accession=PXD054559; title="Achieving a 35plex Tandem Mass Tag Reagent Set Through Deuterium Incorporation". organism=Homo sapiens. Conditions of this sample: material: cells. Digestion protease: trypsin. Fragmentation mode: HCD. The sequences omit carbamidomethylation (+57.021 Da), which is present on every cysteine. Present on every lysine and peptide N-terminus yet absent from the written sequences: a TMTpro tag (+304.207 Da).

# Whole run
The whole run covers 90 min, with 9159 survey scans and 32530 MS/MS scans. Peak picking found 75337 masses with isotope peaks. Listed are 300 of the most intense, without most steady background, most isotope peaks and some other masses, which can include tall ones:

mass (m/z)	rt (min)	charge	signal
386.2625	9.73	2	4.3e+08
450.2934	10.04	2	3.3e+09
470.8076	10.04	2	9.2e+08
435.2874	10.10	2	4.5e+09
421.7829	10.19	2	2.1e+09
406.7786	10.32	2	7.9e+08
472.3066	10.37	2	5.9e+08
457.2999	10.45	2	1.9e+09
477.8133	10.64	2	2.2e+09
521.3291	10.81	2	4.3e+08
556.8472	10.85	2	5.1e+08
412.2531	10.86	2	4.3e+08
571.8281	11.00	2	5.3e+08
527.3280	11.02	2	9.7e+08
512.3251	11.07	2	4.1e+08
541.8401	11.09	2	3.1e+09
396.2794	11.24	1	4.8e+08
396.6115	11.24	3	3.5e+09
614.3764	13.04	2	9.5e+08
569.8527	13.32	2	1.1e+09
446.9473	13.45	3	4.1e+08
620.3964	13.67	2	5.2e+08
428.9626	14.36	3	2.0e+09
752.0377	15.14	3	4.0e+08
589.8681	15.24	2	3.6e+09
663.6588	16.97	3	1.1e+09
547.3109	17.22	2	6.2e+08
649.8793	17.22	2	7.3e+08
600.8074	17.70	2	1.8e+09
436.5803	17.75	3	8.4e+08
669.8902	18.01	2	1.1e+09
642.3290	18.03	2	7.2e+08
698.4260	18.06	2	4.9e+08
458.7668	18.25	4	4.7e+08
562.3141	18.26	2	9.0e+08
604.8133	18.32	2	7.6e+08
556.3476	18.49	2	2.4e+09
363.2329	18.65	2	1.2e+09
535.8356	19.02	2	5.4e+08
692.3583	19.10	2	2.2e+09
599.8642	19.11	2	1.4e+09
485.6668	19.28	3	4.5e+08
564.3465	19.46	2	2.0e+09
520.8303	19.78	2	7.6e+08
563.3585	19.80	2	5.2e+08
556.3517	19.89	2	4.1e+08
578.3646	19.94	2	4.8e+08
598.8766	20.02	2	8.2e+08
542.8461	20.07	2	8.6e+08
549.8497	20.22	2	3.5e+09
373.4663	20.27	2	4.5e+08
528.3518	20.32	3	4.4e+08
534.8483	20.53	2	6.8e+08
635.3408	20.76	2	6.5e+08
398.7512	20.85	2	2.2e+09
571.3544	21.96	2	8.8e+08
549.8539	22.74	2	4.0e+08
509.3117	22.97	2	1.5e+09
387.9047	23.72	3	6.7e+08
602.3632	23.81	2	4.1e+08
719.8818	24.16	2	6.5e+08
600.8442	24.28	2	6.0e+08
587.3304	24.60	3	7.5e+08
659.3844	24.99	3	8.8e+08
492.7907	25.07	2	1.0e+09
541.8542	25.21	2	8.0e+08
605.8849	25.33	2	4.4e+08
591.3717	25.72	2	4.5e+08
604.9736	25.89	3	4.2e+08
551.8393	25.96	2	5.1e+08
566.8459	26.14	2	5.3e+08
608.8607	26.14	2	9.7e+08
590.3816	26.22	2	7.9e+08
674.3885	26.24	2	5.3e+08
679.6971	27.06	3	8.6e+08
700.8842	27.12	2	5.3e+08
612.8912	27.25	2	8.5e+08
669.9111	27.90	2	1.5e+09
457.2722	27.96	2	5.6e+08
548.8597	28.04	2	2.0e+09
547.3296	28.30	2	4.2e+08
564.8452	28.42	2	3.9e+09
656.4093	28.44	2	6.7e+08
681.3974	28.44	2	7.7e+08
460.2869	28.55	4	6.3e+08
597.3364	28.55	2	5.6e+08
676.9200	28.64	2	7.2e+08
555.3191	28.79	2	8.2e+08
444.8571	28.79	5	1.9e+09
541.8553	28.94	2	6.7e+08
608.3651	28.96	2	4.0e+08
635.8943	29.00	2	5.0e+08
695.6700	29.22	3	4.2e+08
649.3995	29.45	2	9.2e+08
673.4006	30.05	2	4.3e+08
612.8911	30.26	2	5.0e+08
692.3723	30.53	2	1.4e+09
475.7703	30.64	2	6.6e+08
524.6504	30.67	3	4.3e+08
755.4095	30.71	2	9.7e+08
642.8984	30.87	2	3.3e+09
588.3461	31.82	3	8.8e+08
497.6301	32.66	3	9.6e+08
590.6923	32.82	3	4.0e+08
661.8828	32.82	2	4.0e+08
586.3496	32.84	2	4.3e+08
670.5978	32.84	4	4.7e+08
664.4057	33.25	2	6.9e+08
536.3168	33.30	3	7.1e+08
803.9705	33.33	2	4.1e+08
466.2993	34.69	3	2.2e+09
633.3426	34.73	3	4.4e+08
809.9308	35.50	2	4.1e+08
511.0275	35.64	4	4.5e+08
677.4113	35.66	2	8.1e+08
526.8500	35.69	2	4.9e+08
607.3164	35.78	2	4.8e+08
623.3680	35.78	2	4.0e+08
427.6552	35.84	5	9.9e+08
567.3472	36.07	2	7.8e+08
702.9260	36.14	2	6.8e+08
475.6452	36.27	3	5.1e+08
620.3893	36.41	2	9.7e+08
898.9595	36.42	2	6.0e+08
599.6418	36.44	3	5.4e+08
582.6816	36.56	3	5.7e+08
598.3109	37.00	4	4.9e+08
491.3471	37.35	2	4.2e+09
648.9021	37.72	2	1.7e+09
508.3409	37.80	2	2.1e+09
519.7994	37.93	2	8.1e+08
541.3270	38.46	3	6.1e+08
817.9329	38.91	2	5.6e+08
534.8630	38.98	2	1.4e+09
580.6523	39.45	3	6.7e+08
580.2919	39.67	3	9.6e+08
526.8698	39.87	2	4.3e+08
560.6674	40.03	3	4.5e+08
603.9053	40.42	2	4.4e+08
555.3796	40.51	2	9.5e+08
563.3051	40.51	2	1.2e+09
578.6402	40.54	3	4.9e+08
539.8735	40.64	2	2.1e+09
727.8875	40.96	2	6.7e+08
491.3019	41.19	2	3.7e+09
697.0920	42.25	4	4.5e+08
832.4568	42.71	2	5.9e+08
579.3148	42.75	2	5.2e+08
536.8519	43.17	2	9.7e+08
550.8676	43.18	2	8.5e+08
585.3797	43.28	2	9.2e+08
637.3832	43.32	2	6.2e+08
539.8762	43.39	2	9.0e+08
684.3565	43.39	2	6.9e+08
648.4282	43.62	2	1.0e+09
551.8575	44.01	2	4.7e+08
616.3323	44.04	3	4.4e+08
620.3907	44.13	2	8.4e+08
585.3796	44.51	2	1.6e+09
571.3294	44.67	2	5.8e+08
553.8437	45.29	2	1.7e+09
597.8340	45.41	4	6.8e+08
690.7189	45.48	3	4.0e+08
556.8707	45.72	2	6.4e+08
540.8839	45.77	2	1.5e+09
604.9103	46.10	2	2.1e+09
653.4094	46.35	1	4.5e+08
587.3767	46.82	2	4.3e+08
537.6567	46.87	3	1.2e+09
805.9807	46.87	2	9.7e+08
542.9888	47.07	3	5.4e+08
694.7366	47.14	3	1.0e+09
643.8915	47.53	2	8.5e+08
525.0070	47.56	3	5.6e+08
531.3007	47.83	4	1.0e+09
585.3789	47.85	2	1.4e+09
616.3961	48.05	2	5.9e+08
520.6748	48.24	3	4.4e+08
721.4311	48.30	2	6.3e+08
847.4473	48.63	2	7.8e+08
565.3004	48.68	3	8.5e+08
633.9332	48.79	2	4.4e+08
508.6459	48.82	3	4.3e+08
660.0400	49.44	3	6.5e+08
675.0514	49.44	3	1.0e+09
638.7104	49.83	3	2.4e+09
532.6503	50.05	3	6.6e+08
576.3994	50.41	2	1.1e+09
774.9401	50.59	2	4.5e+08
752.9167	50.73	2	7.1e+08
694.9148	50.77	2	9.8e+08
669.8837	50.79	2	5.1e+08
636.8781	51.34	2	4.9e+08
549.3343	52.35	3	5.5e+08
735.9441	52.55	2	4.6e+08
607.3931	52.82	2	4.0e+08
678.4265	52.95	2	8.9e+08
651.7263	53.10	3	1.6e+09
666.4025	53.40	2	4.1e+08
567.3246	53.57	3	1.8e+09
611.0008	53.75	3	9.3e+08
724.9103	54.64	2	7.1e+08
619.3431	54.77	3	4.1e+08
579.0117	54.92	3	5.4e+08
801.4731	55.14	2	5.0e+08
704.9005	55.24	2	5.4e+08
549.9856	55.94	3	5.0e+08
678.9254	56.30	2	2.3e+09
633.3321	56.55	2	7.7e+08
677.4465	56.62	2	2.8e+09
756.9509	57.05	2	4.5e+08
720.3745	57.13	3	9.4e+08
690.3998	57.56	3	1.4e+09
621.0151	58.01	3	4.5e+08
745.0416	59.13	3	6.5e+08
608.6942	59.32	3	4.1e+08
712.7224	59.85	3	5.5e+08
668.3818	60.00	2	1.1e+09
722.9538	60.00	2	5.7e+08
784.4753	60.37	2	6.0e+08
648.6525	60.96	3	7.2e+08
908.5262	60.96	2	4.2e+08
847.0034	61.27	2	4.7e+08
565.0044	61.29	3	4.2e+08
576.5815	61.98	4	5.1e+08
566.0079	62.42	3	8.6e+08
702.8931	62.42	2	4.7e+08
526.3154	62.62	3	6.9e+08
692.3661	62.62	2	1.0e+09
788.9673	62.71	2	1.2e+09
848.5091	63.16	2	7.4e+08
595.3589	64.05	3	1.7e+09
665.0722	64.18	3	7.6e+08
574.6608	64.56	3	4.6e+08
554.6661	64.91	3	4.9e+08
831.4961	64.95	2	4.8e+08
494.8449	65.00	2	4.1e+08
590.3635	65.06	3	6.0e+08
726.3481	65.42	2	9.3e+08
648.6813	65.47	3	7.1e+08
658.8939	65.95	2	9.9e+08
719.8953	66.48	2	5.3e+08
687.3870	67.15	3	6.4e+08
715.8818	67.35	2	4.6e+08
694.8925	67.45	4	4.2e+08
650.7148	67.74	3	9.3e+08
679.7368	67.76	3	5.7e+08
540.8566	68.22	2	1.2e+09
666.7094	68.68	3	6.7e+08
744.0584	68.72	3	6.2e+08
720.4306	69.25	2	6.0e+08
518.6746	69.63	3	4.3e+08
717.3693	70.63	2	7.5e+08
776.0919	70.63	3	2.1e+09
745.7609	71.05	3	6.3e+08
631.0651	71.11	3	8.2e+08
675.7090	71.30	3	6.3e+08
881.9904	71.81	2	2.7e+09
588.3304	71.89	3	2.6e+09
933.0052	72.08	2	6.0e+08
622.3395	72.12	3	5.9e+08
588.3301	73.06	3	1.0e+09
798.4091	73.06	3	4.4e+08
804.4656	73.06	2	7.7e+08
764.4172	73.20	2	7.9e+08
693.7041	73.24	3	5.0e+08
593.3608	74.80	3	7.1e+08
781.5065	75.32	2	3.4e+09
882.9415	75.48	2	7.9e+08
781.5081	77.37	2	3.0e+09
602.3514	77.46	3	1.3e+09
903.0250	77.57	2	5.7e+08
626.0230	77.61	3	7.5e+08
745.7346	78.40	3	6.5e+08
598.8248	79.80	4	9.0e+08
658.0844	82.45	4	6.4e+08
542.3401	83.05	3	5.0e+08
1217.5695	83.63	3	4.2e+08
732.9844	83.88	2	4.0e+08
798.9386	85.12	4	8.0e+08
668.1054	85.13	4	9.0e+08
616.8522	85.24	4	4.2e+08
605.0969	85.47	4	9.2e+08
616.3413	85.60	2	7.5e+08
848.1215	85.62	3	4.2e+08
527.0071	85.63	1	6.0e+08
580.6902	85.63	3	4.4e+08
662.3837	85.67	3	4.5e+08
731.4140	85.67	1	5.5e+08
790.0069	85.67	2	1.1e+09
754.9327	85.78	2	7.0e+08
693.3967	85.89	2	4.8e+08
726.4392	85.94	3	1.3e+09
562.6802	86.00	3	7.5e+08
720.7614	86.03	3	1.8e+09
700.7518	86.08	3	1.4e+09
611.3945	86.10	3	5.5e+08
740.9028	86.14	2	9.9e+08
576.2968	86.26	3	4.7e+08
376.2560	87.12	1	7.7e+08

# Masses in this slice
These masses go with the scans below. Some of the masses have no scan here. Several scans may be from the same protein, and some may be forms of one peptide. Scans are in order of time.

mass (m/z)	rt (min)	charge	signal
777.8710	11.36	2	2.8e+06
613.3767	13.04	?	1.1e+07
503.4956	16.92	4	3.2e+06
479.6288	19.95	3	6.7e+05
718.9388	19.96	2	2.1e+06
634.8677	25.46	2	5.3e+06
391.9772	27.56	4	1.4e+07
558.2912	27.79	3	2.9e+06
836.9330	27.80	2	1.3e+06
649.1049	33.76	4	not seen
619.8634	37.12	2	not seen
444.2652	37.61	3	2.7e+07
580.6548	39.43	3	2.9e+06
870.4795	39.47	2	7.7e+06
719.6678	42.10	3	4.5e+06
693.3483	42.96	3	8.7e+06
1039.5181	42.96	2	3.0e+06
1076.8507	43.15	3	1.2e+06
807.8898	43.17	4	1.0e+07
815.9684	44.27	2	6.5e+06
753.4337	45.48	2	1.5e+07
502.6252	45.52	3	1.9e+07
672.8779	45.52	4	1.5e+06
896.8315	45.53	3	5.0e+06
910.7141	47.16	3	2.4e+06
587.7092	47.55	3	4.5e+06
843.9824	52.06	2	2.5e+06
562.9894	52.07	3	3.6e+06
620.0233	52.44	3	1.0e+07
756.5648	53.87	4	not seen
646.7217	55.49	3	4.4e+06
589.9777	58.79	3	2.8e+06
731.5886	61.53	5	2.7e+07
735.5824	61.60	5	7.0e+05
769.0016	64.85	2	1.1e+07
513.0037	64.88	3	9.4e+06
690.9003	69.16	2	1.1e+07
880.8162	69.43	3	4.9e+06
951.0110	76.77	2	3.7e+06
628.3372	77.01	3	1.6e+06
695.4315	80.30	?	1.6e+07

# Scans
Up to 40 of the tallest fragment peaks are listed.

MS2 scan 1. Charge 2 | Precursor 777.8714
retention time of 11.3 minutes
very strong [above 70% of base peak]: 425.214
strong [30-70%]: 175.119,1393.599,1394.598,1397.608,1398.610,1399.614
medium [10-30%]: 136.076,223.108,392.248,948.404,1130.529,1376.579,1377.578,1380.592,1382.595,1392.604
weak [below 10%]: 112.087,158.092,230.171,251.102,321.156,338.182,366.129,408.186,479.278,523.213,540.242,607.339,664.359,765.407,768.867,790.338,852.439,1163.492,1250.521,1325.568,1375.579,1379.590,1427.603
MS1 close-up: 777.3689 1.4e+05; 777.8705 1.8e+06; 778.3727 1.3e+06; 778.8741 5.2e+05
ID: SSQGTSYDSYR (prob. 99%)
Protein: Gem-associated protein 4 (GEMIN4, P57678)
Annotated peaks: imm R-NH3 = 112.087, imm Y = 136.076, y1-NH3 = 158.092, y1 = 175.119, internal-SY-CO = 223.108, internal-SY = 251.102, y2-NH3 = 321.156, y2 = 338.182, internal-SYD = 366.129, b1 = 392.248, y3-NH3 = 408.186, y3 = 425.214, b2 = 479.278, y4-NH3 = 523.213, y4 = 540.242, b3 = 607.339, b4 = 664.359, b5 = 765.407, precursor-H2O^2 = 768.867, y6 = 790.338, b6 = 852.439, y8 = 948.404, b8 = 1130.529, y10 = 1163.492

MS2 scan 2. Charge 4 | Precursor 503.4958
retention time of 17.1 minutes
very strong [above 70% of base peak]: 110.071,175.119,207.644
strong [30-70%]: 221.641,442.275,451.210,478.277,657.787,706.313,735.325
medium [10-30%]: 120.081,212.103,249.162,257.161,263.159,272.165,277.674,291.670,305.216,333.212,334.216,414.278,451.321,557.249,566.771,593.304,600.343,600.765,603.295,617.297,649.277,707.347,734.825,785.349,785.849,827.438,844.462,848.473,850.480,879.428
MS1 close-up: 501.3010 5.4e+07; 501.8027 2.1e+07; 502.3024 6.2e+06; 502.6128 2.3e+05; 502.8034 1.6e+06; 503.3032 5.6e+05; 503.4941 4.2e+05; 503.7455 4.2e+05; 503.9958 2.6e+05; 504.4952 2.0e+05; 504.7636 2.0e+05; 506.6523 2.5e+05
ID: HTGPNSPDTANDGFVR, carrying a sodium ion in place of a proton (+21.982 Da) at an undetermined site (prob. 90%)
Protein: Heterogeneous nuclear ribonucleoprotein H (HNRNPH1, P31943) (or a close relative)
Annotated peaks: imm H = 110.071, imm F = 120.081, y1 = 175.119, internal-PN = 212.103, b1^2 = 221.641, y2-NH3 = 257.161, b2-H2O^2 = 263.159, b2^2 = 272.165, b3-H2O^2 = 291.670, cleaved tag = 305.216, a1 = 414.278, b1 = 442.275, y4 = 478.277, y10^2 = 557.249, b8^2 = 566.771, y5 = 593.304, b3 = 600.343, y11^2 = 600.765, b9^2 = 617.297, y12-NH3^2 = 649.277, y12^2 = 657.787, y13^2 = 706.313, y6 = 707.347, y14^2 = 734.825, y14^2 M+1 = 735.325, y15^2 = 785.349, y15^2 M+1 = 785.849, y8 = 879.428

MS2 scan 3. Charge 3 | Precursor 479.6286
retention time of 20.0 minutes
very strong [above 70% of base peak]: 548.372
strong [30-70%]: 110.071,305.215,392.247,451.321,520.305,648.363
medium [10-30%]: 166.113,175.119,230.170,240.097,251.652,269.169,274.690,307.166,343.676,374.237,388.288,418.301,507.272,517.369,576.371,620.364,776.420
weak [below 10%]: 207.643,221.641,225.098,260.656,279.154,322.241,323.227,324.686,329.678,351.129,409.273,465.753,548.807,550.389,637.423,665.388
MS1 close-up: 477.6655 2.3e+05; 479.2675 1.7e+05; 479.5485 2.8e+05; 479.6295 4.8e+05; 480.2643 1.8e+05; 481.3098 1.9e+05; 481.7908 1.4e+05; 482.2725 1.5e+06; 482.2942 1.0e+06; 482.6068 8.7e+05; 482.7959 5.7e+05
ID: SQQQLPK (prob. 99%)
Protein: CREB-regulated transcription coactivator 2 (CRTC2, Q53ET0)
Annotated peaks: y2^2 = 274.690, cleaved tag = 305.215, b1 = 392.247, y1 = 451.321, b2 = 520.305, y2 = 548.372, a3 = 620.364, b3 = 648.363, b4 = 776.420

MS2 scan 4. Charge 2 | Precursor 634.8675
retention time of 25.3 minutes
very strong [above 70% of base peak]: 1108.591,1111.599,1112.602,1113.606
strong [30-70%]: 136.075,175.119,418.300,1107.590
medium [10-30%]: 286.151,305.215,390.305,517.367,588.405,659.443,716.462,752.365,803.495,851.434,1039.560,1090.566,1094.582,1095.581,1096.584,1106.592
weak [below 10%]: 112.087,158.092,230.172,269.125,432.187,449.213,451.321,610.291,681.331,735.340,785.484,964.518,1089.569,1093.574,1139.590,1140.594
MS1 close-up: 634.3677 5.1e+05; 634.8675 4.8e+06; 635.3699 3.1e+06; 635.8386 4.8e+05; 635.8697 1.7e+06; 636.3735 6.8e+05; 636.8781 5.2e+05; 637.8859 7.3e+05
ID: LVAAGSYQR (prob. 99%)
Protein: Polyamine-modulated factor 1 (PMF1, Q6P1K2)
Annotated peaks: imm R-NH3 = 112.087, imm Y = 136.075, y1-NH3 = 158.092, y1 = 175.119, y2-NH3 = 286.151, cleaved tag = 305.215, a1 = 390.305, b1 = 418.300, y3-NH3 = 449.213, b2 = 517.367, b3 = 588.405, y5 = 610.291, b4 = 659.443, y6 = 681.331, b5 = 716.462, y7-NH3 = 735.340, y7 = 752.365, b6-H2O = 785.484, b6 = 803.495, y8 = 851.434

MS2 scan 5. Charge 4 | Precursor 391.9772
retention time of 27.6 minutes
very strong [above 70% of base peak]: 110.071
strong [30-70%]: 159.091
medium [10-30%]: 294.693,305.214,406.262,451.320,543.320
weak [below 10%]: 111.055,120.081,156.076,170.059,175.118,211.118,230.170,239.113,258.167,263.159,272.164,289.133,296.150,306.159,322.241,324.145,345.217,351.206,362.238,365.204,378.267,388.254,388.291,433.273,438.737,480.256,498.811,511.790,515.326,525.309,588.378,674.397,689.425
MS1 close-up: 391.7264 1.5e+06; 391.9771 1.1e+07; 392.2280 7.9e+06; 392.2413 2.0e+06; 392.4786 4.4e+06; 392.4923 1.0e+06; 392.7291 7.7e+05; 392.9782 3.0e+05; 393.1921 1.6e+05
ID: THWFTHK (prob. 99%)
Protein: Ankyrin repeat and MYND domain-containing protein 2 (ANKMY2, Q8IV38)
Annotated peaks: imm H = 110.071, imm F = 120.081, imm W = 159.091, internal-TH-CO = 211.118, internal-TH = 239.113, b2-H2O^2 = 263.159, b2^2 = 272.164, y2^2 = 294.693, internal-HW-CO = 296.150, cleaved tag = 305.214, internal-HW = 324.145, y3^2 = 345.217, b3^2 = 365.204, a1 = 378.267, b1 = 406.262, b4^2 = 438.737, y1 = 451.320, b5-H2O^2 = 480.256, y5^2 = 511.790, a2 = 515.326, b2-H2O = 525.309, b2 = 543.320, y2 = 588.378, y3 = 689.425

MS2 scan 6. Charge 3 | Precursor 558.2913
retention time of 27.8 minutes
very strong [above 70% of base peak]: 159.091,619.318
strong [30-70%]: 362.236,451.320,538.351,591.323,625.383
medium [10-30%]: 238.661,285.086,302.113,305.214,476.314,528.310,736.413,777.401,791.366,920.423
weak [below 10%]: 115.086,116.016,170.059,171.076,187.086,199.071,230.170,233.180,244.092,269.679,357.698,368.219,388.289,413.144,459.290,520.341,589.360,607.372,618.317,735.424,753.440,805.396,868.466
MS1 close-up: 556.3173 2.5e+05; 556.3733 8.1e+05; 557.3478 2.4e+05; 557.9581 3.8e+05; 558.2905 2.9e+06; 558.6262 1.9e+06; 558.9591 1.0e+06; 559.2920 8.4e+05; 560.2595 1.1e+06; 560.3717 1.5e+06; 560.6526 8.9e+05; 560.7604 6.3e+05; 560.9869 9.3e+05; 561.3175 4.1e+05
ID: GPCWDQSSK (prob. 99%)
Protein: PIN2/TERF1-interacting telomerase inhibitor 1 (PINX1, Q96BK5)
Annotated peaks: imm W = 159.091, internal-DQ = 244.092, y2^2 = 269.679, internal-WD = 302.113, cleaved tag = 305.214, b1 = 362.236, y4-H2O^2 = 368.219, y1 = 451.320, b2 = 459.290, y2-H2O = 520.341, y2 = 538.351, a3 = 591.323, y3-H2O = 607.372, b3 = 619.318, y3 = 625.383, y4-H2O = 735.424, y4-NH3 = 736.413, y4 = 753.440, a4 = 777.401, b4 = 805.396, y5 = 868.466, b5 = 920.423

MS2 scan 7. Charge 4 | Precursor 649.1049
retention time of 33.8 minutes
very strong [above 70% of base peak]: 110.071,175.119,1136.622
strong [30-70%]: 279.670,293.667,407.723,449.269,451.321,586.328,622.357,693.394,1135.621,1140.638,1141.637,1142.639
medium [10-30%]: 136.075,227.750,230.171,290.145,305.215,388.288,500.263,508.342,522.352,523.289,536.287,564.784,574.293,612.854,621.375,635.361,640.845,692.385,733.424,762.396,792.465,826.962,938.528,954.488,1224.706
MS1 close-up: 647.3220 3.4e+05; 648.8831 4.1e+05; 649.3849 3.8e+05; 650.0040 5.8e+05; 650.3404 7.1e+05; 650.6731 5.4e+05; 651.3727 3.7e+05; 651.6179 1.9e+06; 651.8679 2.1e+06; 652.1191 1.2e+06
ID: GSHLDQGEAAVAFKPTSNR (prob. 90%)
Protein: Epidermal growth factor receptor kinase substrate 8 (EPS8, Q12929)
Annotated peaks: imm H = 110.071, y1 = 175.119, b3^2 = 293.667, cleaved tag = 305.215, b5^2 = 407.723, b2 = 449.269, b7^2 = 500.263, b8^2 = 564.784, y5 = 574.293, b3 = 586.328, y8^2 = 612.854, y11^2 = 733.424, y8 = 1224.706

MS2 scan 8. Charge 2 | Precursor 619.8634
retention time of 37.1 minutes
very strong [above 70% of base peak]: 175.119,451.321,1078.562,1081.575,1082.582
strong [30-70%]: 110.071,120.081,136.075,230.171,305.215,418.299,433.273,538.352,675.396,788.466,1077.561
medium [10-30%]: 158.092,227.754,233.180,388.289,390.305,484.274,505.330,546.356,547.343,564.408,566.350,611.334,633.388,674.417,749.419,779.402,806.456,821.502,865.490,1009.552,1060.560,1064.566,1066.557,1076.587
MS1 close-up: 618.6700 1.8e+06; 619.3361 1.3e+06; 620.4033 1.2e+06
ID: QLQNYLR (prob. 98%)
Protein: Sorting nexin-29 (SNX29, Q8TEQ0)
Annotated peaks: imm Y = 136.075, y1-NH3 = 158.092, y1 = 175.119, cleaved tag = 305.215, b1 = 433.273, b2 = 546.356, b3 = 674.417, b4 = 788.466, y6 = 806.456

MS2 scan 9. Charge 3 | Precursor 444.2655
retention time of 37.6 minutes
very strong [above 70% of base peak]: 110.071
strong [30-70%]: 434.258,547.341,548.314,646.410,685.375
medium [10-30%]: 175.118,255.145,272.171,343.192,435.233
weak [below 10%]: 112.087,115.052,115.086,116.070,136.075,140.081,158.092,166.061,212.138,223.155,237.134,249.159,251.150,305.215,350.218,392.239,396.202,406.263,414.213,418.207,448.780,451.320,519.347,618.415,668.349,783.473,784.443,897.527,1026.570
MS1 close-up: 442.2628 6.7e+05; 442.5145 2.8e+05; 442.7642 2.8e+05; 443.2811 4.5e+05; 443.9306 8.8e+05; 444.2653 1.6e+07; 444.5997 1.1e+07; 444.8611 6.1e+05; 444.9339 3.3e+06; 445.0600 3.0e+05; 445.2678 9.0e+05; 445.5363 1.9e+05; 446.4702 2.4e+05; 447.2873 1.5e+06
ID: ELVHLYPR (prob. 99%)
Protein: Serine--tRNA ligase, mitochondrial (SARS2, Q9NP81)
Annotated peaks: imm H = 110.071, imm R-NH3 = 112.087, imm Y = 136.075, y1-NH3 = 158.092, y1 = 175.118, internal-HL-CO = 223.155, internal-VH = 237.134, internal-HL = 251.150, y2-NH3 = 255.145, y2 = 272.171, cleaved tag = 305.215, y5^2 = 343.192, internal-LVH = 350.218, b4^2 = 392.239, a1 = 406.263, internal-HLY = 414.213, y3-NH3 = 418.207, b1 = 434.258, y3 = 435.233, b5^2 = 448.780, a2 = 519.347, b2 = 547.341, y4 = 548.314, a3 = 618.415, b3 = 646.410, y5-NH3 = 668.349, y5 = 685.375, b4 = 783.473, y6 = 784.443, y7 = 897.527

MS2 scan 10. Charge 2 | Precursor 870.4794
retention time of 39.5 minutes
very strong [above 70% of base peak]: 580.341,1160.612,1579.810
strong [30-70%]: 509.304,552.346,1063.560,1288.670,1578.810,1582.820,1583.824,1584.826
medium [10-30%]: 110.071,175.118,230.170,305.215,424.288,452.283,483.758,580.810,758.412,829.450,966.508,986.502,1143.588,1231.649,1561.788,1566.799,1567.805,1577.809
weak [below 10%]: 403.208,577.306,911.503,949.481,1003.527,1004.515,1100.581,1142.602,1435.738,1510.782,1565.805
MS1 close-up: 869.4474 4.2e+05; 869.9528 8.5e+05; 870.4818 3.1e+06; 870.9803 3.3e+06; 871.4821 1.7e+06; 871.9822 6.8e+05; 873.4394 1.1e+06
ID: FGAPPHAGGGIGLER (prob. 99%)
Protein: Aspartate--tRNA ligase, cytoplasmic (DARS1, P14868)
Annotated peaks: imm H = 110.071, y1 = 175.118, cleaved tag = 305.215, internal-APPH = 403.208, a1 = 424.288, b1 = 452.283, y10^2 = 483.758, b2 = 509.304, a3 = 552.346, b10^2 = 577.306, b3 = 580.341, y12^2 = 580.810, y8 = 758.412, y9 = 829.450, b6 = 911.503, y10-NH3 = 949.481, y10 = 966.508, y11 = 1063.560, y12-H2O = 1142.602, y12-NH3 = 1143.588, y12 = 1160.612, y13 = 1231.649, y14 = 1288.670

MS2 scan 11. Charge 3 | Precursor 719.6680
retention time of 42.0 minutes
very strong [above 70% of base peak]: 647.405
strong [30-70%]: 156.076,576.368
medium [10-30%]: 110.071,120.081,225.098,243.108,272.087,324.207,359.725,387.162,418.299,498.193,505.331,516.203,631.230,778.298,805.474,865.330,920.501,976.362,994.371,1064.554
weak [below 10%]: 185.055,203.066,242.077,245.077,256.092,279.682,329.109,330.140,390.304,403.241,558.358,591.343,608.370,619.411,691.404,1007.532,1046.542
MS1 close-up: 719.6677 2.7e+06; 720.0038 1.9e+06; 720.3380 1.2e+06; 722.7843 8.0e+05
ID: ISAAASDSGVESFDEGSSH (prob. 99%)
Protein: Epidermal growth factor receptor kinase substrate 8 (EPS8, Q12929)
Annotated peaks: imm H = 110.071, imm F = 120.081, y1 = 156.076, internal-SD-H2O = 185.055, internal-SD = 203.066, y2-H2O = 225.098, y2 = 243.108, internal-DE = 245.077, y3 = 330.140, y4 = 387.162, a1 = 390.304, b1 = 418.299, y5-H2O = 498.193, b2 = 505.331, y5 = 516.203, b3-H2O = 558.358, b3 = 576.368, a4 = 619.411, y6 = 631.230, b4 = 647.405, y7 = 778.298, b6 = 805.474, y8 = 865.330, b7 = 920.501, y9-H2O = 976.362, y9 = 994.371, b8 = 1007.532, b9-H2O = 1046.542, b9 = 1064.554

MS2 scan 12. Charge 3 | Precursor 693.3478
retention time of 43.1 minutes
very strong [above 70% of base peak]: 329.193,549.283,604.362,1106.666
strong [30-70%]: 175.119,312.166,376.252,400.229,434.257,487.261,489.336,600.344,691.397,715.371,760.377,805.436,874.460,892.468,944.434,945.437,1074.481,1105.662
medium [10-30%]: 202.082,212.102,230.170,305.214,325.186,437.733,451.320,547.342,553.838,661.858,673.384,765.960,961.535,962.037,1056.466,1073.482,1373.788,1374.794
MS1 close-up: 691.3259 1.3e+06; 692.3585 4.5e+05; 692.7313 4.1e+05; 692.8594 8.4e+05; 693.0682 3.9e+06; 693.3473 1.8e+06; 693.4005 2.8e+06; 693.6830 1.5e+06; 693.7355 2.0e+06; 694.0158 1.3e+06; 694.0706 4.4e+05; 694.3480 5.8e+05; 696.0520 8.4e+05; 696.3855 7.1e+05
ID: ALDSNSLENDDLSAPGR (prob. 99%)
Protein: Leucine-rich repeat flightless-interacting protein 1 (LRRFIP1, Q32MZ4)
Annotated peaks: y1 = 175.119, internal-SN = 202.082, cleaved tag = 305.214, y3-NH3 = 312.166, y3 = 329.193, b1 = 376.252, y4 = 400.229, y5 = 487.261, b2 = 489.336, y6 = 600.344, b3 = 604.362, b4-H2O = 673.384, b4 = 691.397, y7 = 715.371, b5 = 805.436, b6-H2O = 874.460, b6 = 892.468, y9 = 944.434, y9 M+1 = 945.437, y10-NH3 = 1056.466, y10 = 1073.482

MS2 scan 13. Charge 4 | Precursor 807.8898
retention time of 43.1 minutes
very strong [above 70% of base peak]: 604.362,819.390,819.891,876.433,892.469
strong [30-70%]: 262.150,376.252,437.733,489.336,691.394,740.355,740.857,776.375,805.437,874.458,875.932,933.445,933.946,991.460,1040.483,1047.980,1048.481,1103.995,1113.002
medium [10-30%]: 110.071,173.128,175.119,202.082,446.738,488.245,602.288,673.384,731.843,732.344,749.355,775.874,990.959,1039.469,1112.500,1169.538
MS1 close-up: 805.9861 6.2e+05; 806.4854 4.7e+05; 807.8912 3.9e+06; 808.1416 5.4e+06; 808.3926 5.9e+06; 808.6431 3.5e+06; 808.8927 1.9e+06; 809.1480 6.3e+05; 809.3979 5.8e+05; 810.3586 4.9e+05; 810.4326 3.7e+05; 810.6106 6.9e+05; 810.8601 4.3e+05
Relative to scan 12, the neutral mass is about 1150.51 Da heavier. The peaks in common include scan 12's b1, b2, b3, b4, b5, b6 and y1.
ID: ALDSNSLENDDLSAPGREPGHFNPESR (prob. 99%)
Protein: Leucine-rich repeat flightless-interacting protein 1 (LRRFIP1, Q32MZ4)
Annotated peaks: imm H = 110.071, y1 = 175.119, internal-SN = 202.082, y2 = 262.150, b1 = 376.252, y4 = 488.245, b2 = 489.336, y5 = 602.288, b3 = 604.362, b4-H2O = 673.384, b4 = 691.394, y13-NH3^2 = 731.843, y13-NH3^2 M+1 = 732.344, y13^2 = 740.355, y13^2 M+1 = 740.857, y6 = 749.355, y14^2 = 775.874, y14^2 M+1 = 776.375, b5 = 805.437, y15^2 = 819.390, y15^2 M+1 = 819.891, b6-H2O = 874.458, y16^2 = 875.932, y16^2 M+1 = 876.433, b6 = 892.469, y17^2 = 933.445, y17^2 M+1 = 933.946, y18^2 = 990.959, y18^2 M+1 = 991.460, y19-NH3^2 = 1039.469, y9 = 1040.483, y19^2 = 1047.980, y19^2 M+1 = 1048.481, y20-NH3^2 = 1103.995, y20^2 = 1112.500, y10 = 1169.538

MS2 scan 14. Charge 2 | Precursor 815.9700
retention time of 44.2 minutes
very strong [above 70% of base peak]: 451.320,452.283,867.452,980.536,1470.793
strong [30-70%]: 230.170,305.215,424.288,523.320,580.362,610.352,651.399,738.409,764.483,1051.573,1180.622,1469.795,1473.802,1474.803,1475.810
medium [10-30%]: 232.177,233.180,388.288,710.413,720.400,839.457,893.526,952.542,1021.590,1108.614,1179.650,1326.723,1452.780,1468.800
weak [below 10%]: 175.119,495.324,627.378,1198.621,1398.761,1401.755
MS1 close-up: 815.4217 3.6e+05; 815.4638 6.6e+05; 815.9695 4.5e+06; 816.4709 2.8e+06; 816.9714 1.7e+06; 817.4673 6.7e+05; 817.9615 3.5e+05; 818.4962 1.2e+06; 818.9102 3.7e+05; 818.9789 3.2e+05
ID: FASQEIAEK (prob. 65%); or FASQELAEK (prob. 35%)
Protein: Heterogeneous nuclear ribonucleoprotein H (HNRNPH1, P31943) (or a close relative)
Annotated peaks (top candidate): cleaved tag = 305.215, a1 = 424.288, y1 = 451.320, b1 = 452.283, a2 = 495.324, b2 = 523.320, y2 = 580.362, b3 = 610.352, y3 = 651.399, a4 = 710.413, b4-H2O = 720.400, b4 = 738.409, y4 = 764.483, a5 = 839.457, b5 = 867.452, y5 = 893.526, a6 = 952.542, b6 = 980.536, y6 = 1021.590, b7 = 1051.573, y7 = 1108.614, y8 = 1179.650, b8 = 1180.622

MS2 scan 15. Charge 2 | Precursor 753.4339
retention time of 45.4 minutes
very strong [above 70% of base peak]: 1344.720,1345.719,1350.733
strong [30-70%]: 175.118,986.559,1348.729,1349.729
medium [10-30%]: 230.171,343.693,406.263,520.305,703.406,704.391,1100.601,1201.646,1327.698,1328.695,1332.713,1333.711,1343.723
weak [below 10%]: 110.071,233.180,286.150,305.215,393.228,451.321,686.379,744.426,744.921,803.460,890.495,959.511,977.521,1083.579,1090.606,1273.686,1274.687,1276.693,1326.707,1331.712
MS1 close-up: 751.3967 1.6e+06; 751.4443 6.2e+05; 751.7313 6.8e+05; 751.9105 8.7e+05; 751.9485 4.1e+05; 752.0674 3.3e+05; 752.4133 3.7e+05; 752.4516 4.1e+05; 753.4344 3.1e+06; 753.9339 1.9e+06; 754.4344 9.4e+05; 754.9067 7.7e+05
ID: TNPSVSSLLQR (prob. 99%)
Protein: Gem-associated protein 4 (GEMIN4, P57678)
Annotated peaks: y1 = 175.118, y2-NH3 = 286.150, cleaved tag = 305.215, y6-NH3^2 = 343.693, y7-NH3^2 = 393.228, b1 = 406.263, b2 = 520.305, b4-H2O = 686.379, y6 = 703.406, b4 = 704.391, precursor-H2O^2 = 744.426, precursor-NH3^2 = 744.921, b5 = 803.460, b6 = 890.495, b7-H2O = 959.511, b7 = 977.521, y9 = 986.559, y10-NH3 = 1083.579, b8 = 1090.606, y10 = 1100.601

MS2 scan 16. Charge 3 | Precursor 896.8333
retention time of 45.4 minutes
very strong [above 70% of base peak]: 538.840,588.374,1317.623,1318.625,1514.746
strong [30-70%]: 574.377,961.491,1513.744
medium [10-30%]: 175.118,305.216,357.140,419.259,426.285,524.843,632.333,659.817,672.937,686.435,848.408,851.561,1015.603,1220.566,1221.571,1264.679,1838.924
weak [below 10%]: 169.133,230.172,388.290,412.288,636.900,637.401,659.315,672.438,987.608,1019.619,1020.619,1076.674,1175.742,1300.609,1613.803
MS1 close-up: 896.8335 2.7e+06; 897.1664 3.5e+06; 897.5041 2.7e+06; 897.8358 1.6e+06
ID: NKPQVPVPGSDISETQVER (prob. 99%)
Protein: PIN2/TERF1-interacting telomerase inhibitor 1 (PINX1, Q96BK5)
Annotated peaks: y1 = 175.118, cleaved tag = 305.216, internal-PGSD = 357.140, b1 = 419.259, b2^2 = 426.285, b4^2 = 538.840, b5^2 = 588.374, y5 = 632.333, b6^2 = 636.900, b6^2 M+1 = 637.401, y12^2 = 659.315, y12^2 M+1 = 659.817, b7^2 = 686.435, y7 = 848.408, b2 = 851.561, y8 = 961.491, b4 = 1076.674, b5 = 1175.742, y11 = 1220.566, y11 M+1 = 1221.571, y12-NH3 = 1300.609, y12 = 1317.623, y12 M+1 = 1318.625, y14 = 1513.744, y14 M+1 = 1514.746

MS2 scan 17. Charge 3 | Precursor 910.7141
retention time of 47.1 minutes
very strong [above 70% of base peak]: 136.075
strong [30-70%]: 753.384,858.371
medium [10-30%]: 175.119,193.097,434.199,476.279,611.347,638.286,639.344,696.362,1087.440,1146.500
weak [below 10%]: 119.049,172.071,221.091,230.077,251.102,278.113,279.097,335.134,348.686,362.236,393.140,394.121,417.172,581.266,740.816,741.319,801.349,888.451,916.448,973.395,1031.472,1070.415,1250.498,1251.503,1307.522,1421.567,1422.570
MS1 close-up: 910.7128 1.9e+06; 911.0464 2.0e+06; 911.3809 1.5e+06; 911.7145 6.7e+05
ID: GGGYGGYDDYNGYNDGYGFGSDR (prob. 99%)
Protein: Heterogeneous nuclear ribonucleoprotein H (HNRNPH1, P31943)
Annotated peaks: imm Y = 136.075, internal-NG = 172.071, y1 = 175.119, internal-GY-CO = 193.097, internal-GY = 221.091, internal-ND = 230.077, internal-YD-CO = 251.102, internal-YN = 278.113, internal-YD = 279.097, internal-YNG = 335.134, b1 = 362.236, internal-DYN = 393.140, internal-YDD = 394.121, y4-NH3 = 417.172, y4 = 434.199, b3 = 476.279, y5 = 581.266, a4 = 611.347, y6 = 638.286, b4 = 639.344, b5 = 696.362, b6 = 753.384, y7 = 801.349, y8 = 858.371, a7 = 888.451, b7 = 916.448, y9 = 973.395, b8 = 1031.472, y10-NH3 = 1070.415, y10 = 1087.440, b9 = 1146.500, y11 = 1250.498, y11 M+1 = 1251.503, y12 = 1307.522, y13 = 1421.567, y13 M+1 = 1422.570

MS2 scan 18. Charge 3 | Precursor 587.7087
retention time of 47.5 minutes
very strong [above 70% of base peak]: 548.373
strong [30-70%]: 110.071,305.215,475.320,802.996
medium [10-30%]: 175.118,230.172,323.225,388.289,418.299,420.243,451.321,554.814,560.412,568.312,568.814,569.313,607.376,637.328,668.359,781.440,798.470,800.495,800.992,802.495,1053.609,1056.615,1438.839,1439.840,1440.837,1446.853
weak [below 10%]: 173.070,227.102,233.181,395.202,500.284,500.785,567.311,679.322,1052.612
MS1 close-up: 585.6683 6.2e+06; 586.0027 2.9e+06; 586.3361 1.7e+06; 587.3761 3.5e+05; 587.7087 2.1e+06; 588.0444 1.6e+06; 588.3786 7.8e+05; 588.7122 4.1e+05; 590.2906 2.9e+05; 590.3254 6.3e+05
ID: DFTLKPK (prob. 99%)
Protein: PIN2/TERF1-interacting telomerase inhibitor 1 (PINX1, Q96BK5)
Annotated peaks: cleaved tag = 305.215, b1 = 420.243, y1 = 451.321, y2 = 548.373, b2 = 567.311, b5^2 = 607.376, b3 = 668.359, b4 = 781.440

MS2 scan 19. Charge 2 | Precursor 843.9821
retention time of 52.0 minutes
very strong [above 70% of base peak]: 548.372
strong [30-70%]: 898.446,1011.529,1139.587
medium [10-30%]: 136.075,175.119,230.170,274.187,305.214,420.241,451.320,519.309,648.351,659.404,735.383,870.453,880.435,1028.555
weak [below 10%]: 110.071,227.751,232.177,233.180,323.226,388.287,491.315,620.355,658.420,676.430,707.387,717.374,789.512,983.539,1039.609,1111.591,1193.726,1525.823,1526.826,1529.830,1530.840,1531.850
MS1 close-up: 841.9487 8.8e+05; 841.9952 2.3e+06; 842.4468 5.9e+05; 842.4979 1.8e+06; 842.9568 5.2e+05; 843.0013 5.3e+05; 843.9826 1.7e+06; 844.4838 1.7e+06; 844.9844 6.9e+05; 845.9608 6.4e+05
ID: DVESYLQPK (prob. 99%)
Protein: PIN2/TERF1-interacting telomerase inhibitor 1 (PINX1, Q96BK5)
Annotated peaks: imm Y = 136.075, cleaved tag = 305.214, b1 = 420.241, y1 = 451.320, a2 = 491.315, b2 = 519.309, y2 = 548.372, a3 = 620.355, b3 = 648.351, y3-H2O = 658.420, y3-NH3 = 659.404, y3 = 676.430, a4 = 707.387, b4-H2O = 717.374, b4 = 735.383, y4 = 789.512, a5 = 870.453, b5-H2O = 880.435, b5 = 898.446, a6 = 983.539, b6 = 1011.529, y6 = 1039.609, a7 = 1111.591, b7 = 1139.587

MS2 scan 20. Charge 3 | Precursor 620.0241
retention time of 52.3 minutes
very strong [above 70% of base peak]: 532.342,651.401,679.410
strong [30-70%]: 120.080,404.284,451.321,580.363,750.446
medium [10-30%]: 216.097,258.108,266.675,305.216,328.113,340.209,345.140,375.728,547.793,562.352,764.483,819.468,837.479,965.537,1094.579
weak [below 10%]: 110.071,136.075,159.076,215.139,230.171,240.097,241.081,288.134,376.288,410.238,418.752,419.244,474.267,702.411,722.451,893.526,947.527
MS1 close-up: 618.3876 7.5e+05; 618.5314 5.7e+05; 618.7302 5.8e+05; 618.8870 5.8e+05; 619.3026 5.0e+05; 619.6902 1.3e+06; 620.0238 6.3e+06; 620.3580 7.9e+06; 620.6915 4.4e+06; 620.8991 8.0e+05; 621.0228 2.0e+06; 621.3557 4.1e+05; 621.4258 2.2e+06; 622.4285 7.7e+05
ID: VQFASQEIAEK (prob. 65%); or VQFASQELAEK (prob. 35%)
Protein: Heterogeneous nuclear ribonucleoprotein H (HNRNPH1, P31943) (or a close relative)
Annotated peaks (top candidate): imm F = 120.080, internal-AS = 159.076, internal-SQ = 216.097, internal-QE-H2O = 240.097, internal-QE = 258.108, cleaved tag = 305.216, internal-SQE = 345.140, a1 = 376.288, b1 = 404.284, y1 = 451.321, b2 = 532.342, y2-H2O = 562.352, y2 = 580.363, y3 = 651.401, b3 = 679.410, a4 = 722.451, b4 = 750.446, y4 = 764.483, b5-H2O = 819.468, b5 = 837.479, y5 = 893.526, b6-H2O = 947.527, b6 = 965.537, b7 = 1094.579

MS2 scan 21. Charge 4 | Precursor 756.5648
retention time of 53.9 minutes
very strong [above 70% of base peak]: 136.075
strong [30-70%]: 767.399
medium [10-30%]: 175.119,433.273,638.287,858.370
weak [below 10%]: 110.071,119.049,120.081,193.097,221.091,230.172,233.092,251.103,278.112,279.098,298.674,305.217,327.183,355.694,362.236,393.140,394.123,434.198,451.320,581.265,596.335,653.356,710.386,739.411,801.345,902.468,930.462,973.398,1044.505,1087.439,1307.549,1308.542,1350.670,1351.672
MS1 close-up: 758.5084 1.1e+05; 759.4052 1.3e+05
ID: GAYGGGYGGYDDYN(deam)GYNDGYGFGSDR isolated at M+1 (prob. 85%)
Protein: Heterogeneous nuclear ribonucleoprotein H (HNRNPH1, P31943)
Annotated peaks: imm F = 120.081, imm Y = 136.075, y1 = 175.119, internal-YG-CO = 193.097, internal-YG = 221.091, internal-YD-CO = 251.103, internal-YN = 278.112, internal-YD = 279.098, b1 = 362.236, internal-YND = 393.140, internal-YDD = 394.123, b2 = 433.273, y4 = 434.198, y5 = 581.265, b3 = 596.335, y6 = 638.287, b4 = 653.356, b6 = 767.399, y7 = 801.345, y8 = 858.370, a7 = 902.468, b7 = 930.462, y9 = 973.398, b9 = 1044.505, y10 = 1087.439

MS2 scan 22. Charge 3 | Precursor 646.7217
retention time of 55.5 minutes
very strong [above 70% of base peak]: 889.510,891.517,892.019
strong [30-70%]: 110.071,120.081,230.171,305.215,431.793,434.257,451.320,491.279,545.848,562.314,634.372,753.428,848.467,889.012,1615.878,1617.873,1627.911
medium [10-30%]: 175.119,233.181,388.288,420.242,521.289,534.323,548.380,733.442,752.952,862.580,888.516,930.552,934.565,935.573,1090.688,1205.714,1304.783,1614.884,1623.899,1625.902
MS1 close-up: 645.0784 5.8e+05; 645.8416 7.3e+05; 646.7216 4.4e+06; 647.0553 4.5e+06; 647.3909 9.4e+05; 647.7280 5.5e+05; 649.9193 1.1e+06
ID: ESIVDVEGVVRK (prob. 99%)
Protein: Aspartate--tRNA ligase, cytoplasmic (DARS1, P14868)
Annotated peaks: cleaved tag = 305.215, y5^2 = 431.793, b1 = 434.257, y1 = 451.320, b2 = 521.289, y7^2 = 545.848, b3 = 634.372, b4 = 733.442, y11^2 = 752.952, b5 = 848.467, y5 = 862.580, y7 = 1090.688, y8 = 1205.714, y9 = 1304.783

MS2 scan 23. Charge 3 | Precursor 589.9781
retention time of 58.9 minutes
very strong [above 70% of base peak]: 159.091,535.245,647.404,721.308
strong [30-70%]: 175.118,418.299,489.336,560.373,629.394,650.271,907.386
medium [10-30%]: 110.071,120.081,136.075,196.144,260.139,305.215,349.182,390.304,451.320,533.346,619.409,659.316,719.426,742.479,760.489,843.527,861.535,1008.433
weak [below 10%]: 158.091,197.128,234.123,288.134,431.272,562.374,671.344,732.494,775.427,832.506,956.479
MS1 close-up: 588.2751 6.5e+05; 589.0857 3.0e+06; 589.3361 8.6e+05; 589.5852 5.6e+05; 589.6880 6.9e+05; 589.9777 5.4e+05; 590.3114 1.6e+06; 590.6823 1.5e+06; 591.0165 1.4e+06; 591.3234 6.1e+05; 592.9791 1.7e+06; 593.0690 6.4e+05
ID: LAASITWADGESSR (prob. 99%)
Protein: Protein Shroom2 (SHROOM2, Q13796)
Annotated peaks: y1-NH3 = 158.091, imm W = 159.091, y1 = 175.118, internal-TW-CO = 260.139, internal-TW = 288.134, cleaved tag = 305.215, y3 = 349.182, a1 = 390.304, b1 = 418.299, b2 = 489.336, y5 = 535.245, b3 = 560.373, a4 = 619.409, b4-H2O = 629.394, b4 = 647.404, y6 = 650.271, y7 = 721.308, a5 = 732.494, b5-H2O = 742.479, b5 = 760.489, b6-H2O = 843.527, b6 = 861.535, y8 = 907.386, y9 = 1008.433

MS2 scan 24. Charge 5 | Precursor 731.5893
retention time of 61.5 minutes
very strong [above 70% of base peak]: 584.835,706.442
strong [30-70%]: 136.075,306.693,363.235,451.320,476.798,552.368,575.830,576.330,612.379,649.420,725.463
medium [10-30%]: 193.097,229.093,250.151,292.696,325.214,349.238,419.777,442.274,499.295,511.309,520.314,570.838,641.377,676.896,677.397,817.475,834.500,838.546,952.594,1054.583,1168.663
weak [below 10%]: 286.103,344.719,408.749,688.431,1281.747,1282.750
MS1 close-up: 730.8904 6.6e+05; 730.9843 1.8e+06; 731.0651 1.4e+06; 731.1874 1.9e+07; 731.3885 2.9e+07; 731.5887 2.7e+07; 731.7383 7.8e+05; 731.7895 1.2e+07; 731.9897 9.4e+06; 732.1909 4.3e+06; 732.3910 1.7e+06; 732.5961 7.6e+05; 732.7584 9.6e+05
ID: HGIILNSEIATNGETSDTLNNVGYQGPTK isolated at M+2 (prob. 80%); or HGIILNSEIATN(deam)GETSDTLNNVGYQGPTK isolated at M+1 (prob. 10%)
Protein: Leucine-rich repeat flightless-interacting protein 1 (LRRFIP1, Q32MZ4)
Annotated peaks (top candidate): imm Y = 136.075, internal-NN = 229.093, b2^2 = 250.151, b3^2 = 306.693, y3^2 = 325.214, y4-H2O^2 = 344.719, b4^2 = 363.235, y5-H2O^2 = 408.749, b5^2 = 419.777, b1 = 442.274, y1 = 451.320, b6^2 = 476.798, b2 = 499.295, b7-H2O^2 = 511.309, b7^2 = 520.314, y2 = 552.368, b8-H2O^2 = 575.830, b8-H2O^2 M+1 = 576.330, b8^2 = 584.835, b3 = 612.379, b9^2 = 641.377, y3 = 649.420, b10^2 = 676.896, b10^2 M+1 = 677.397, y4-H2O = 688.431, y4 = 706.442, b4 = 725.463, y5-NH3 = 817.475, y5 = 834.500, b5 = 838.546, b6 = 952.594, y7 = 1054.583, b8 = 1168.663, b9 = 1281.747, b9 M+1 = 1282.750

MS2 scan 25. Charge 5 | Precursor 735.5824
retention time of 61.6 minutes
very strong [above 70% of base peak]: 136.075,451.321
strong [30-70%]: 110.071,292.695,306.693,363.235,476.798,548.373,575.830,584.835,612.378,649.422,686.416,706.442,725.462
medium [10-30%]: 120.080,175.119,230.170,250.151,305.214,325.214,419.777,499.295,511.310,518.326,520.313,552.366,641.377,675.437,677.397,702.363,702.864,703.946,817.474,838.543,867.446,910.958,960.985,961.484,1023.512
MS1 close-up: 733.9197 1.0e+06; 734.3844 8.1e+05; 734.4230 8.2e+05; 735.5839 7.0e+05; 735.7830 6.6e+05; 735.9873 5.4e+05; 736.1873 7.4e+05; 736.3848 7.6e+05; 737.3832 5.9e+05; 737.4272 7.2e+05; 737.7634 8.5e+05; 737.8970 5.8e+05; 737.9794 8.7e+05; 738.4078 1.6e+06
ID: HGIILNSEIATNGETSDTLNNVGYQGPTK plus a sodium ion in place of a proton (+21.982 Da), site not determined (prob. 40%)
Protein: Leucine-rich repeat flightless-interacting protein 1 (LRRFIP1, Q32MZ4), if the peptide is right
Annotated peaks: imm H = 110.071, imm Y = 136.075, b2^2 = 250.151, cleaved tag = 305.214, b3^2 = 306.693, y3^2 = 325.214, b4^2 = 363.235, b5^2 = 419.777, y1 = 451.321, b6^2 = 476.798, b2 = 499.295, b7-H2O^2 = 511.310, b7^2 = 520.313, y2 = 552.366, b8-H2O^2 = 575.830, b8^2 = 584.835, b3 = 612.378, b9^2 = 641.377, y3 = 649.422, y4 = 706.442, b4 = 725.462, y5-NH3 = 817.474, b5 = 838.543, y15^2 = 960.985, y15^2 M+1 = 961.484

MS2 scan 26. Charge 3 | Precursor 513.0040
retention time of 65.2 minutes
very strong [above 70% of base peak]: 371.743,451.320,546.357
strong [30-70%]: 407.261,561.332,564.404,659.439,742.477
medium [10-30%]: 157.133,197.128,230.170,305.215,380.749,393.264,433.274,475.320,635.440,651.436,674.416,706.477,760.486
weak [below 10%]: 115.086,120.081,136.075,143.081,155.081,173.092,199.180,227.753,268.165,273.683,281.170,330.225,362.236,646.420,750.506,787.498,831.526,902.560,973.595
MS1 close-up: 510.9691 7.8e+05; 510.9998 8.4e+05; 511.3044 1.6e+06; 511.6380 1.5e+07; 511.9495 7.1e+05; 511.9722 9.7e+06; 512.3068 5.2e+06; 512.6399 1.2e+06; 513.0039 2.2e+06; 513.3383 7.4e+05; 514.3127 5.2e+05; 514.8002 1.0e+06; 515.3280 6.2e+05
ID: GLALTAAAIK (prob. 99%)
Protein: Sorting nexin-29 (SNX29, Q8TEQ0)
Annotated peaks: internal-AA-CO = 115.086, internal-AA = 143.081, internal-TA-H2O = 155.081, internal-TA = 173.092, cleaved tag = 305.215, b1 = 362.236, y5-NH3^2 = 380.749, y1 = 451.320, b2 = 475.320, b3 = 546.357, y2 = 564.404, y3 = 635.440, b4 = 659.439, y4 = 706.477, b5-H2O = 742.477, b5 = 760.486, b6 = 831.526, b7 = 902.560, b8 = 973.595

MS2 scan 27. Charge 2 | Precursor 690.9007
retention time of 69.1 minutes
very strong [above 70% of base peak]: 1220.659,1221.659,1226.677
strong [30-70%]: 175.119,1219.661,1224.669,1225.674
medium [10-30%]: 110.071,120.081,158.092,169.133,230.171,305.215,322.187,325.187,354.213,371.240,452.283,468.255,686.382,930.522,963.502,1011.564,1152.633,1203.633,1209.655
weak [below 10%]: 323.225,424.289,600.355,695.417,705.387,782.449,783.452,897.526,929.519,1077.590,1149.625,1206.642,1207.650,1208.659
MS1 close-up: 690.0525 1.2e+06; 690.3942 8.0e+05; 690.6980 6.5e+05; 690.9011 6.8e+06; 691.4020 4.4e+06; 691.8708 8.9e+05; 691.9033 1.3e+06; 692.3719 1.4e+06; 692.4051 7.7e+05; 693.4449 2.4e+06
ID: FFSPLNPVR (prob. 99%)
Protein: Heterogeneous nuclear ribonucleoprotein H (HNRNPH1, P31943) (or a close relative)
Annotated peaks: imm F = 120.081, y1-NH3 = 158.092, y1 = 175.119, cleaved tag = 305.215, internal-PLN = 325.187, y3-NH3 = 354.213, y3 = 371.240, a1 = 424.289, b1 = 452.283, y4-NH3 = 468.255, b3 = 686.382, y6 = 695.417, y7 = 782.449, y8 = 929.519

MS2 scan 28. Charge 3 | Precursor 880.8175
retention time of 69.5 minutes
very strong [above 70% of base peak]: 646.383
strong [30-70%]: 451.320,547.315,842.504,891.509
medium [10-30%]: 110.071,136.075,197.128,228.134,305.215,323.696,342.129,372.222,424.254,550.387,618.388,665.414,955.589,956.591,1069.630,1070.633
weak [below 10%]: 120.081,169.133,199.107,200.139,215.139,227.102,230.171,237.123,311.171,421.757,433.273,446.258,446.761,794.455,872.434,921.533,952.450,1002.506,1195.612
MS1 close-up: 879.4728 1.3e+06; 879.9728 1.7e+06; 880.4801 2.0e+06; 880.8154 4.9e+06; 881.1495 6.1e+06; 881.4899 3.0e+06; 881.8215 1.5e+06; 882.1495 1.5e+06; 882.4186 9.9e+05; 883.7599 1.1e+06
ID: QNVPVINITYDSTPEDVK (prob. 99%)
Protein: Epidermal growth factor receptor kinase substrate 8 (EPS8, Q12929)
Annotated peaks: imm Y = 136.075, internal-VP-CO = 169.133, internal-VP = 197.128, internal-TP = 199.107, internal-IN-CO = 200.139, internal-IT = 215.139, internal-PE = 227.102, internal-IN = 228.134, cleaved tag = 305.215, internal-NVP = 311.171, internal-PED = 342.129, internal-PVIN = 424.254, b1 = 433.273, y5^2 = 446.258, y5^2 M+1 = 446.761, y1 = 451.320, b2 = 547.315, y2 = 550.387, a3 = 618.388, b3 = 646.383, y3 = 665.414, y4 = 794.455, b5 = 842.504, y5 = 891.509, b6 = 955.589, b6 M+1 = 956.591, b7 = 1069.630, b7 M+1 = 1070.633

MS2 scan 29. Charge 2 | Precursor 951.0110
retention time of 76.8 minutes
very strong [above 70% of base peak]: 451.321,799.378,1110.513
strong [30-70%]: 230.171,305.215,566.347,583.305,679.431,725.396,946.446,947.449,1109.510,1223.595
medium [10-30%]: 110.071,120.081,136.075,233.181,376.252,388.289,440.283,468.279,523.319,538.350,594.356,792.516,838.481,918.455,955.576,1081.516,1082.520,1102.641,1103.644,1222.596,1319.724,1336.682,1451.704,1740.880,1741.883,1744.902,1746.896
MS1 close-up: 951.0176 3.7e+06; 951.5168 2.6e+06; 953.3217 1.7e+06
ID: YDTDFYILDK (prob. 99%)
Protein: Aspartate--tRNA ligase, cytoplasmic (DARS1, P14868)
Annotated peaks: imm F = 120.081, imm Y = 136.075, cleaved tag = 305.215, a1 = 440.283, y1 = 451.321, b1 = 468.279, y2 = 566.347, b2 = 583.305, y3 = 679.431, y4 = 792.516, b4 = 799.378, a5 = 918.455, b5 = 946.446, b5 M+1 = 947.449, y5 = 955.576, a6 = 1081.516, y6 = 1102.641, b6 = 1109.510, b7 = 1222.596

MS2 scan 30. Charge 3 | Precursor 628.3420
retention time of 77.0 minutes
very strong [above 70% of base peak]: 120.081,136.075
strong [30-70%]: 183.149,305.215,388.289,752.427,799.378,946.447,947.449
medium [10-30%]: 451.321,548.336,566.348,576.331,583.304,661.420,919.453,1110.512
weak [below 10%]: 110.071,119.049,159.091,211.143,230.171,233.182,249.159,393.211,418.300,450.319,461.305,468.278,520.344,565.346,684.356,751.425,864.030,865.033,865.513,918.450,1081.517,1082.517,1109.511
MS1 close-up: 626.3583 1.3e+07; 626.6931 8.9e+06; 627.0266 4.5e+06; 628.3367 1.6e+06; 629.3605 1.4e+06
Compared with scan 29, this peptide measures about 18.00 Da lighter. The peaks in common include that scan's b1, b2, b4, b5, b6 and y1. Moved by the same mass: scan 29's y2 to 548.336, y3 to 661.420.
ID: YDTDFYILD(-h2o)K (prob. 85%)
Protein: Aspartate--tRNA ligase, cytoplasmic (DARS1, P14868)
Annotated peaks: imm F = 120.081, imm Y = 136.075, cleaved tag = 305.215, y1 = 451.321, b1 = 468.278, y2 = 548.336, b2 = 583.304, y3 = 661.420, b3 = 684.356, b4 = 799.378, a5 = 918.450, a5 M+1 = 919.453, b5 = 946.447, b5 M+1 = 947.449, a6 = 1081.517, b6 = 1109.511

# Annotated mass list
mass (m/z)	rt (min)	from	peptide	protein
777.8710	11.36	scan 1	SSQGTSYDSYR	GEMIN4
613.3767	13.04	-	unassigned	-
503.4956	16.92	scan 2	HTGPNSPDTANDGFVR, carrying a sodium ion in place of a proton (+21.982 Da) at an undetermined site	HNRNPH1 (or a close relative)
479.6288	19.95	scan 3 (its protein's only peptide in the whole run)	SQQQLPK	CRTC2 (rests on one peptide)
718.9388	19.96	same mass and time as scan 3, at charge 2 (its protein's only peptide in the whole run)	SQQQLPK	CRTC2 (rests on one peptide)
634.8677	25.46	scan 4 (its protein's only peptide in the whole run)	LVAAGSYQR	PMF1 (rests on one peptide)
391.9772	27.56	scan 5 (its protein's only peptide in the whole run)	THWFTHK	ANKMY2 (rests on one peptide)
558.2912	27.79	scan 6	GPCWDQSSK	PINX1
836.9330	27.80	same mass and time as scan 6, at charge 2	GPCWDQSSK	PINX1
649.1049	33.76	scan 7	GSHLDQGEAAVAFKPTSNR	EPS8
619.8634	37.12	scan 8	QLQNYLR	SNX29
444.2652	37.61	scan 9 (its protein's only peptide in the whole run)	ELVHLYPR	SARS2 (rests on one peptide)
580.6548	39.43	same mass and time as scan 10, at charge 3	FGAPPHAGGGIGLER	DARS1
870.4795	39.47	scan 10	FGAPPHAGGGIGLER	DARS1
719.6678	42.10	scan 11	ISAAASDSGVESFDEGSSH	EPS8
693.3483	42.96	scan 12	ALDSNSLENDDLSAPGR	LRRFIP1
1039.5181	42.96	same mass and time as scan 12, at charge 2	ALDSNSLENDDLSAPGR	LRRFIP1
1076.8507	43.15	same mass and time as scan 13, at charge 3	ALDSNSLENDDLSAPGREPGHFNPESR	LRRFIP1
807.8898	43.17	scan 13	ALDSNSLENDDLSAPGREPGHFNPESR	LRRFIP1
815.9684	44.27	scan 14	FASQEIAEK (I or L uncertain)	HNRNPH1 (or a close relative)
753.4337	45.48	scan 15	TNPSVSSLLQR	GEMIN4
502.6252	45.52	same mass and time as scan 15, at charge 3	TNPSVSSLLQR	GEMIN4
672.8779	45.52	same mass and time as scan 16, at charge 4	NKPQVPVPGSDISETQVER	PINX1
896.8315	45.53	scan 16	NKPQVPVPGSDISETQVER	PINX1
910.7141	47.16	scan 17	GGGYGGYDDYNGYNDGYGFGSDR	HNRNPH1
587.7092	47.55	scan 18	DFTLKPK	PINX1
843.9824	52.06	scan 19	DVESYLQPK	PINX1
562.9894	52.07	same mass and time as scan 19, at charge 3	DVESYLQPK	PINX1
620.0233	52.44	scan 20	VQFASQEIAEK (I or L uncertain)	HNRNPH1 (or a close relative)
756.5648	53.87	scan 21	GAYGGGYGGYDDYN(deam)GYNDGYGFGSDR isolated at M+1	HNRNPH1
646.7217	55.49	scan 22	ESIVDVEGVVRK	DARS1
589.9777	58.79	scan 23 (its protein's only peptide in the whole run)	LAASITWADGESSR	SHROOM2 (rests on one peptide)
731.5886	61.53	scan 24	HGIILNSEIATNGETSDTLNNVGYQGPTK isolated at M+2 (uncertain)	LRRFIP1
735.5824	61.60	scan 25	HGIILNSEIATNGETSDTLNNVGYQGPTK with a sodium ion in place of a proton (+21.982 Da) (unlocalised) (only a guess)	LRRFIP1, if the peptide is right
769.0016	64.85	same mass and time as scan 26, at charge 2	GLALTAAAIK	SNX29
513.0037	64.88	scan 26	GLALTAAAIK	SNX29
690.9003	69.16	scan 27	FFSPLNPVR	HNRNPH1 (or a close relative)
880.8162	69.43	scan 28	QNVPVINITYDSTPEDVK	EPS8
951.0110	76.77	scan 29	YDTDFYILDK	DARS1
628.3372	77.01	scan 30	YDTDFYILD(-h2o)K	DARS1
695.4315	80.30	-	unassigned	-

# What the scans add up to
- Scans 1 and 15: 2 peptides of Gem-associated protein 4 (GEMIN4, P57678). These scans cover residues 337-347 and 1018-1028 of its 1058 residues.
- Scans 2, 14, 17, 20, 21 and 27: 6 peptides of Heterogeneous nuclear ribonucleoprotein H (HNRNPH1, P31943). These scans cover residues 99-114, 157-167, 234-259 and 308-316 of its 449 residues. 4 of the peptides could also come from a close relative.
- Scans 6, 16, 18 and 19: 4 peptides of PIN2/TERF1-interacting telomerase inhibitor 1 (PINX1, Q96BK5). These scans cover residues 191-209, 223-231, 263-271 and 288-294 of its 328 residues.
- Scans 7, 11 and 28: 3 peptides of Epidermal growth factor receptor kinase substrate 8 (EPS8, Q12929). These scans cover residues 501-519, 714-731 and 804-822 of its 822 residues.
- Scans 8 and 26: 2 peptides of Sorting nexin-29 (SNX29, Q8TEQ0). These scans cover residues 62-71 and 737-743 of its 813 residues.
- Scans 10, 22, 29 and 30: 3 peptides of Aspartate--tRNA ligase, cytoplasmic (DARS1, P14868). These scans cover residues 111-122, 384-393 and 461-475 of its 501 residues.
- Scans 12, 13 and 24: 3 peptides of Leucine-rich repeat flightless-interacting protein 1 (LRRFIP1, Q32MZ4). These scans cover residues 251-279 and 763-789 of its 808 residues. Scan 25 may belong here too.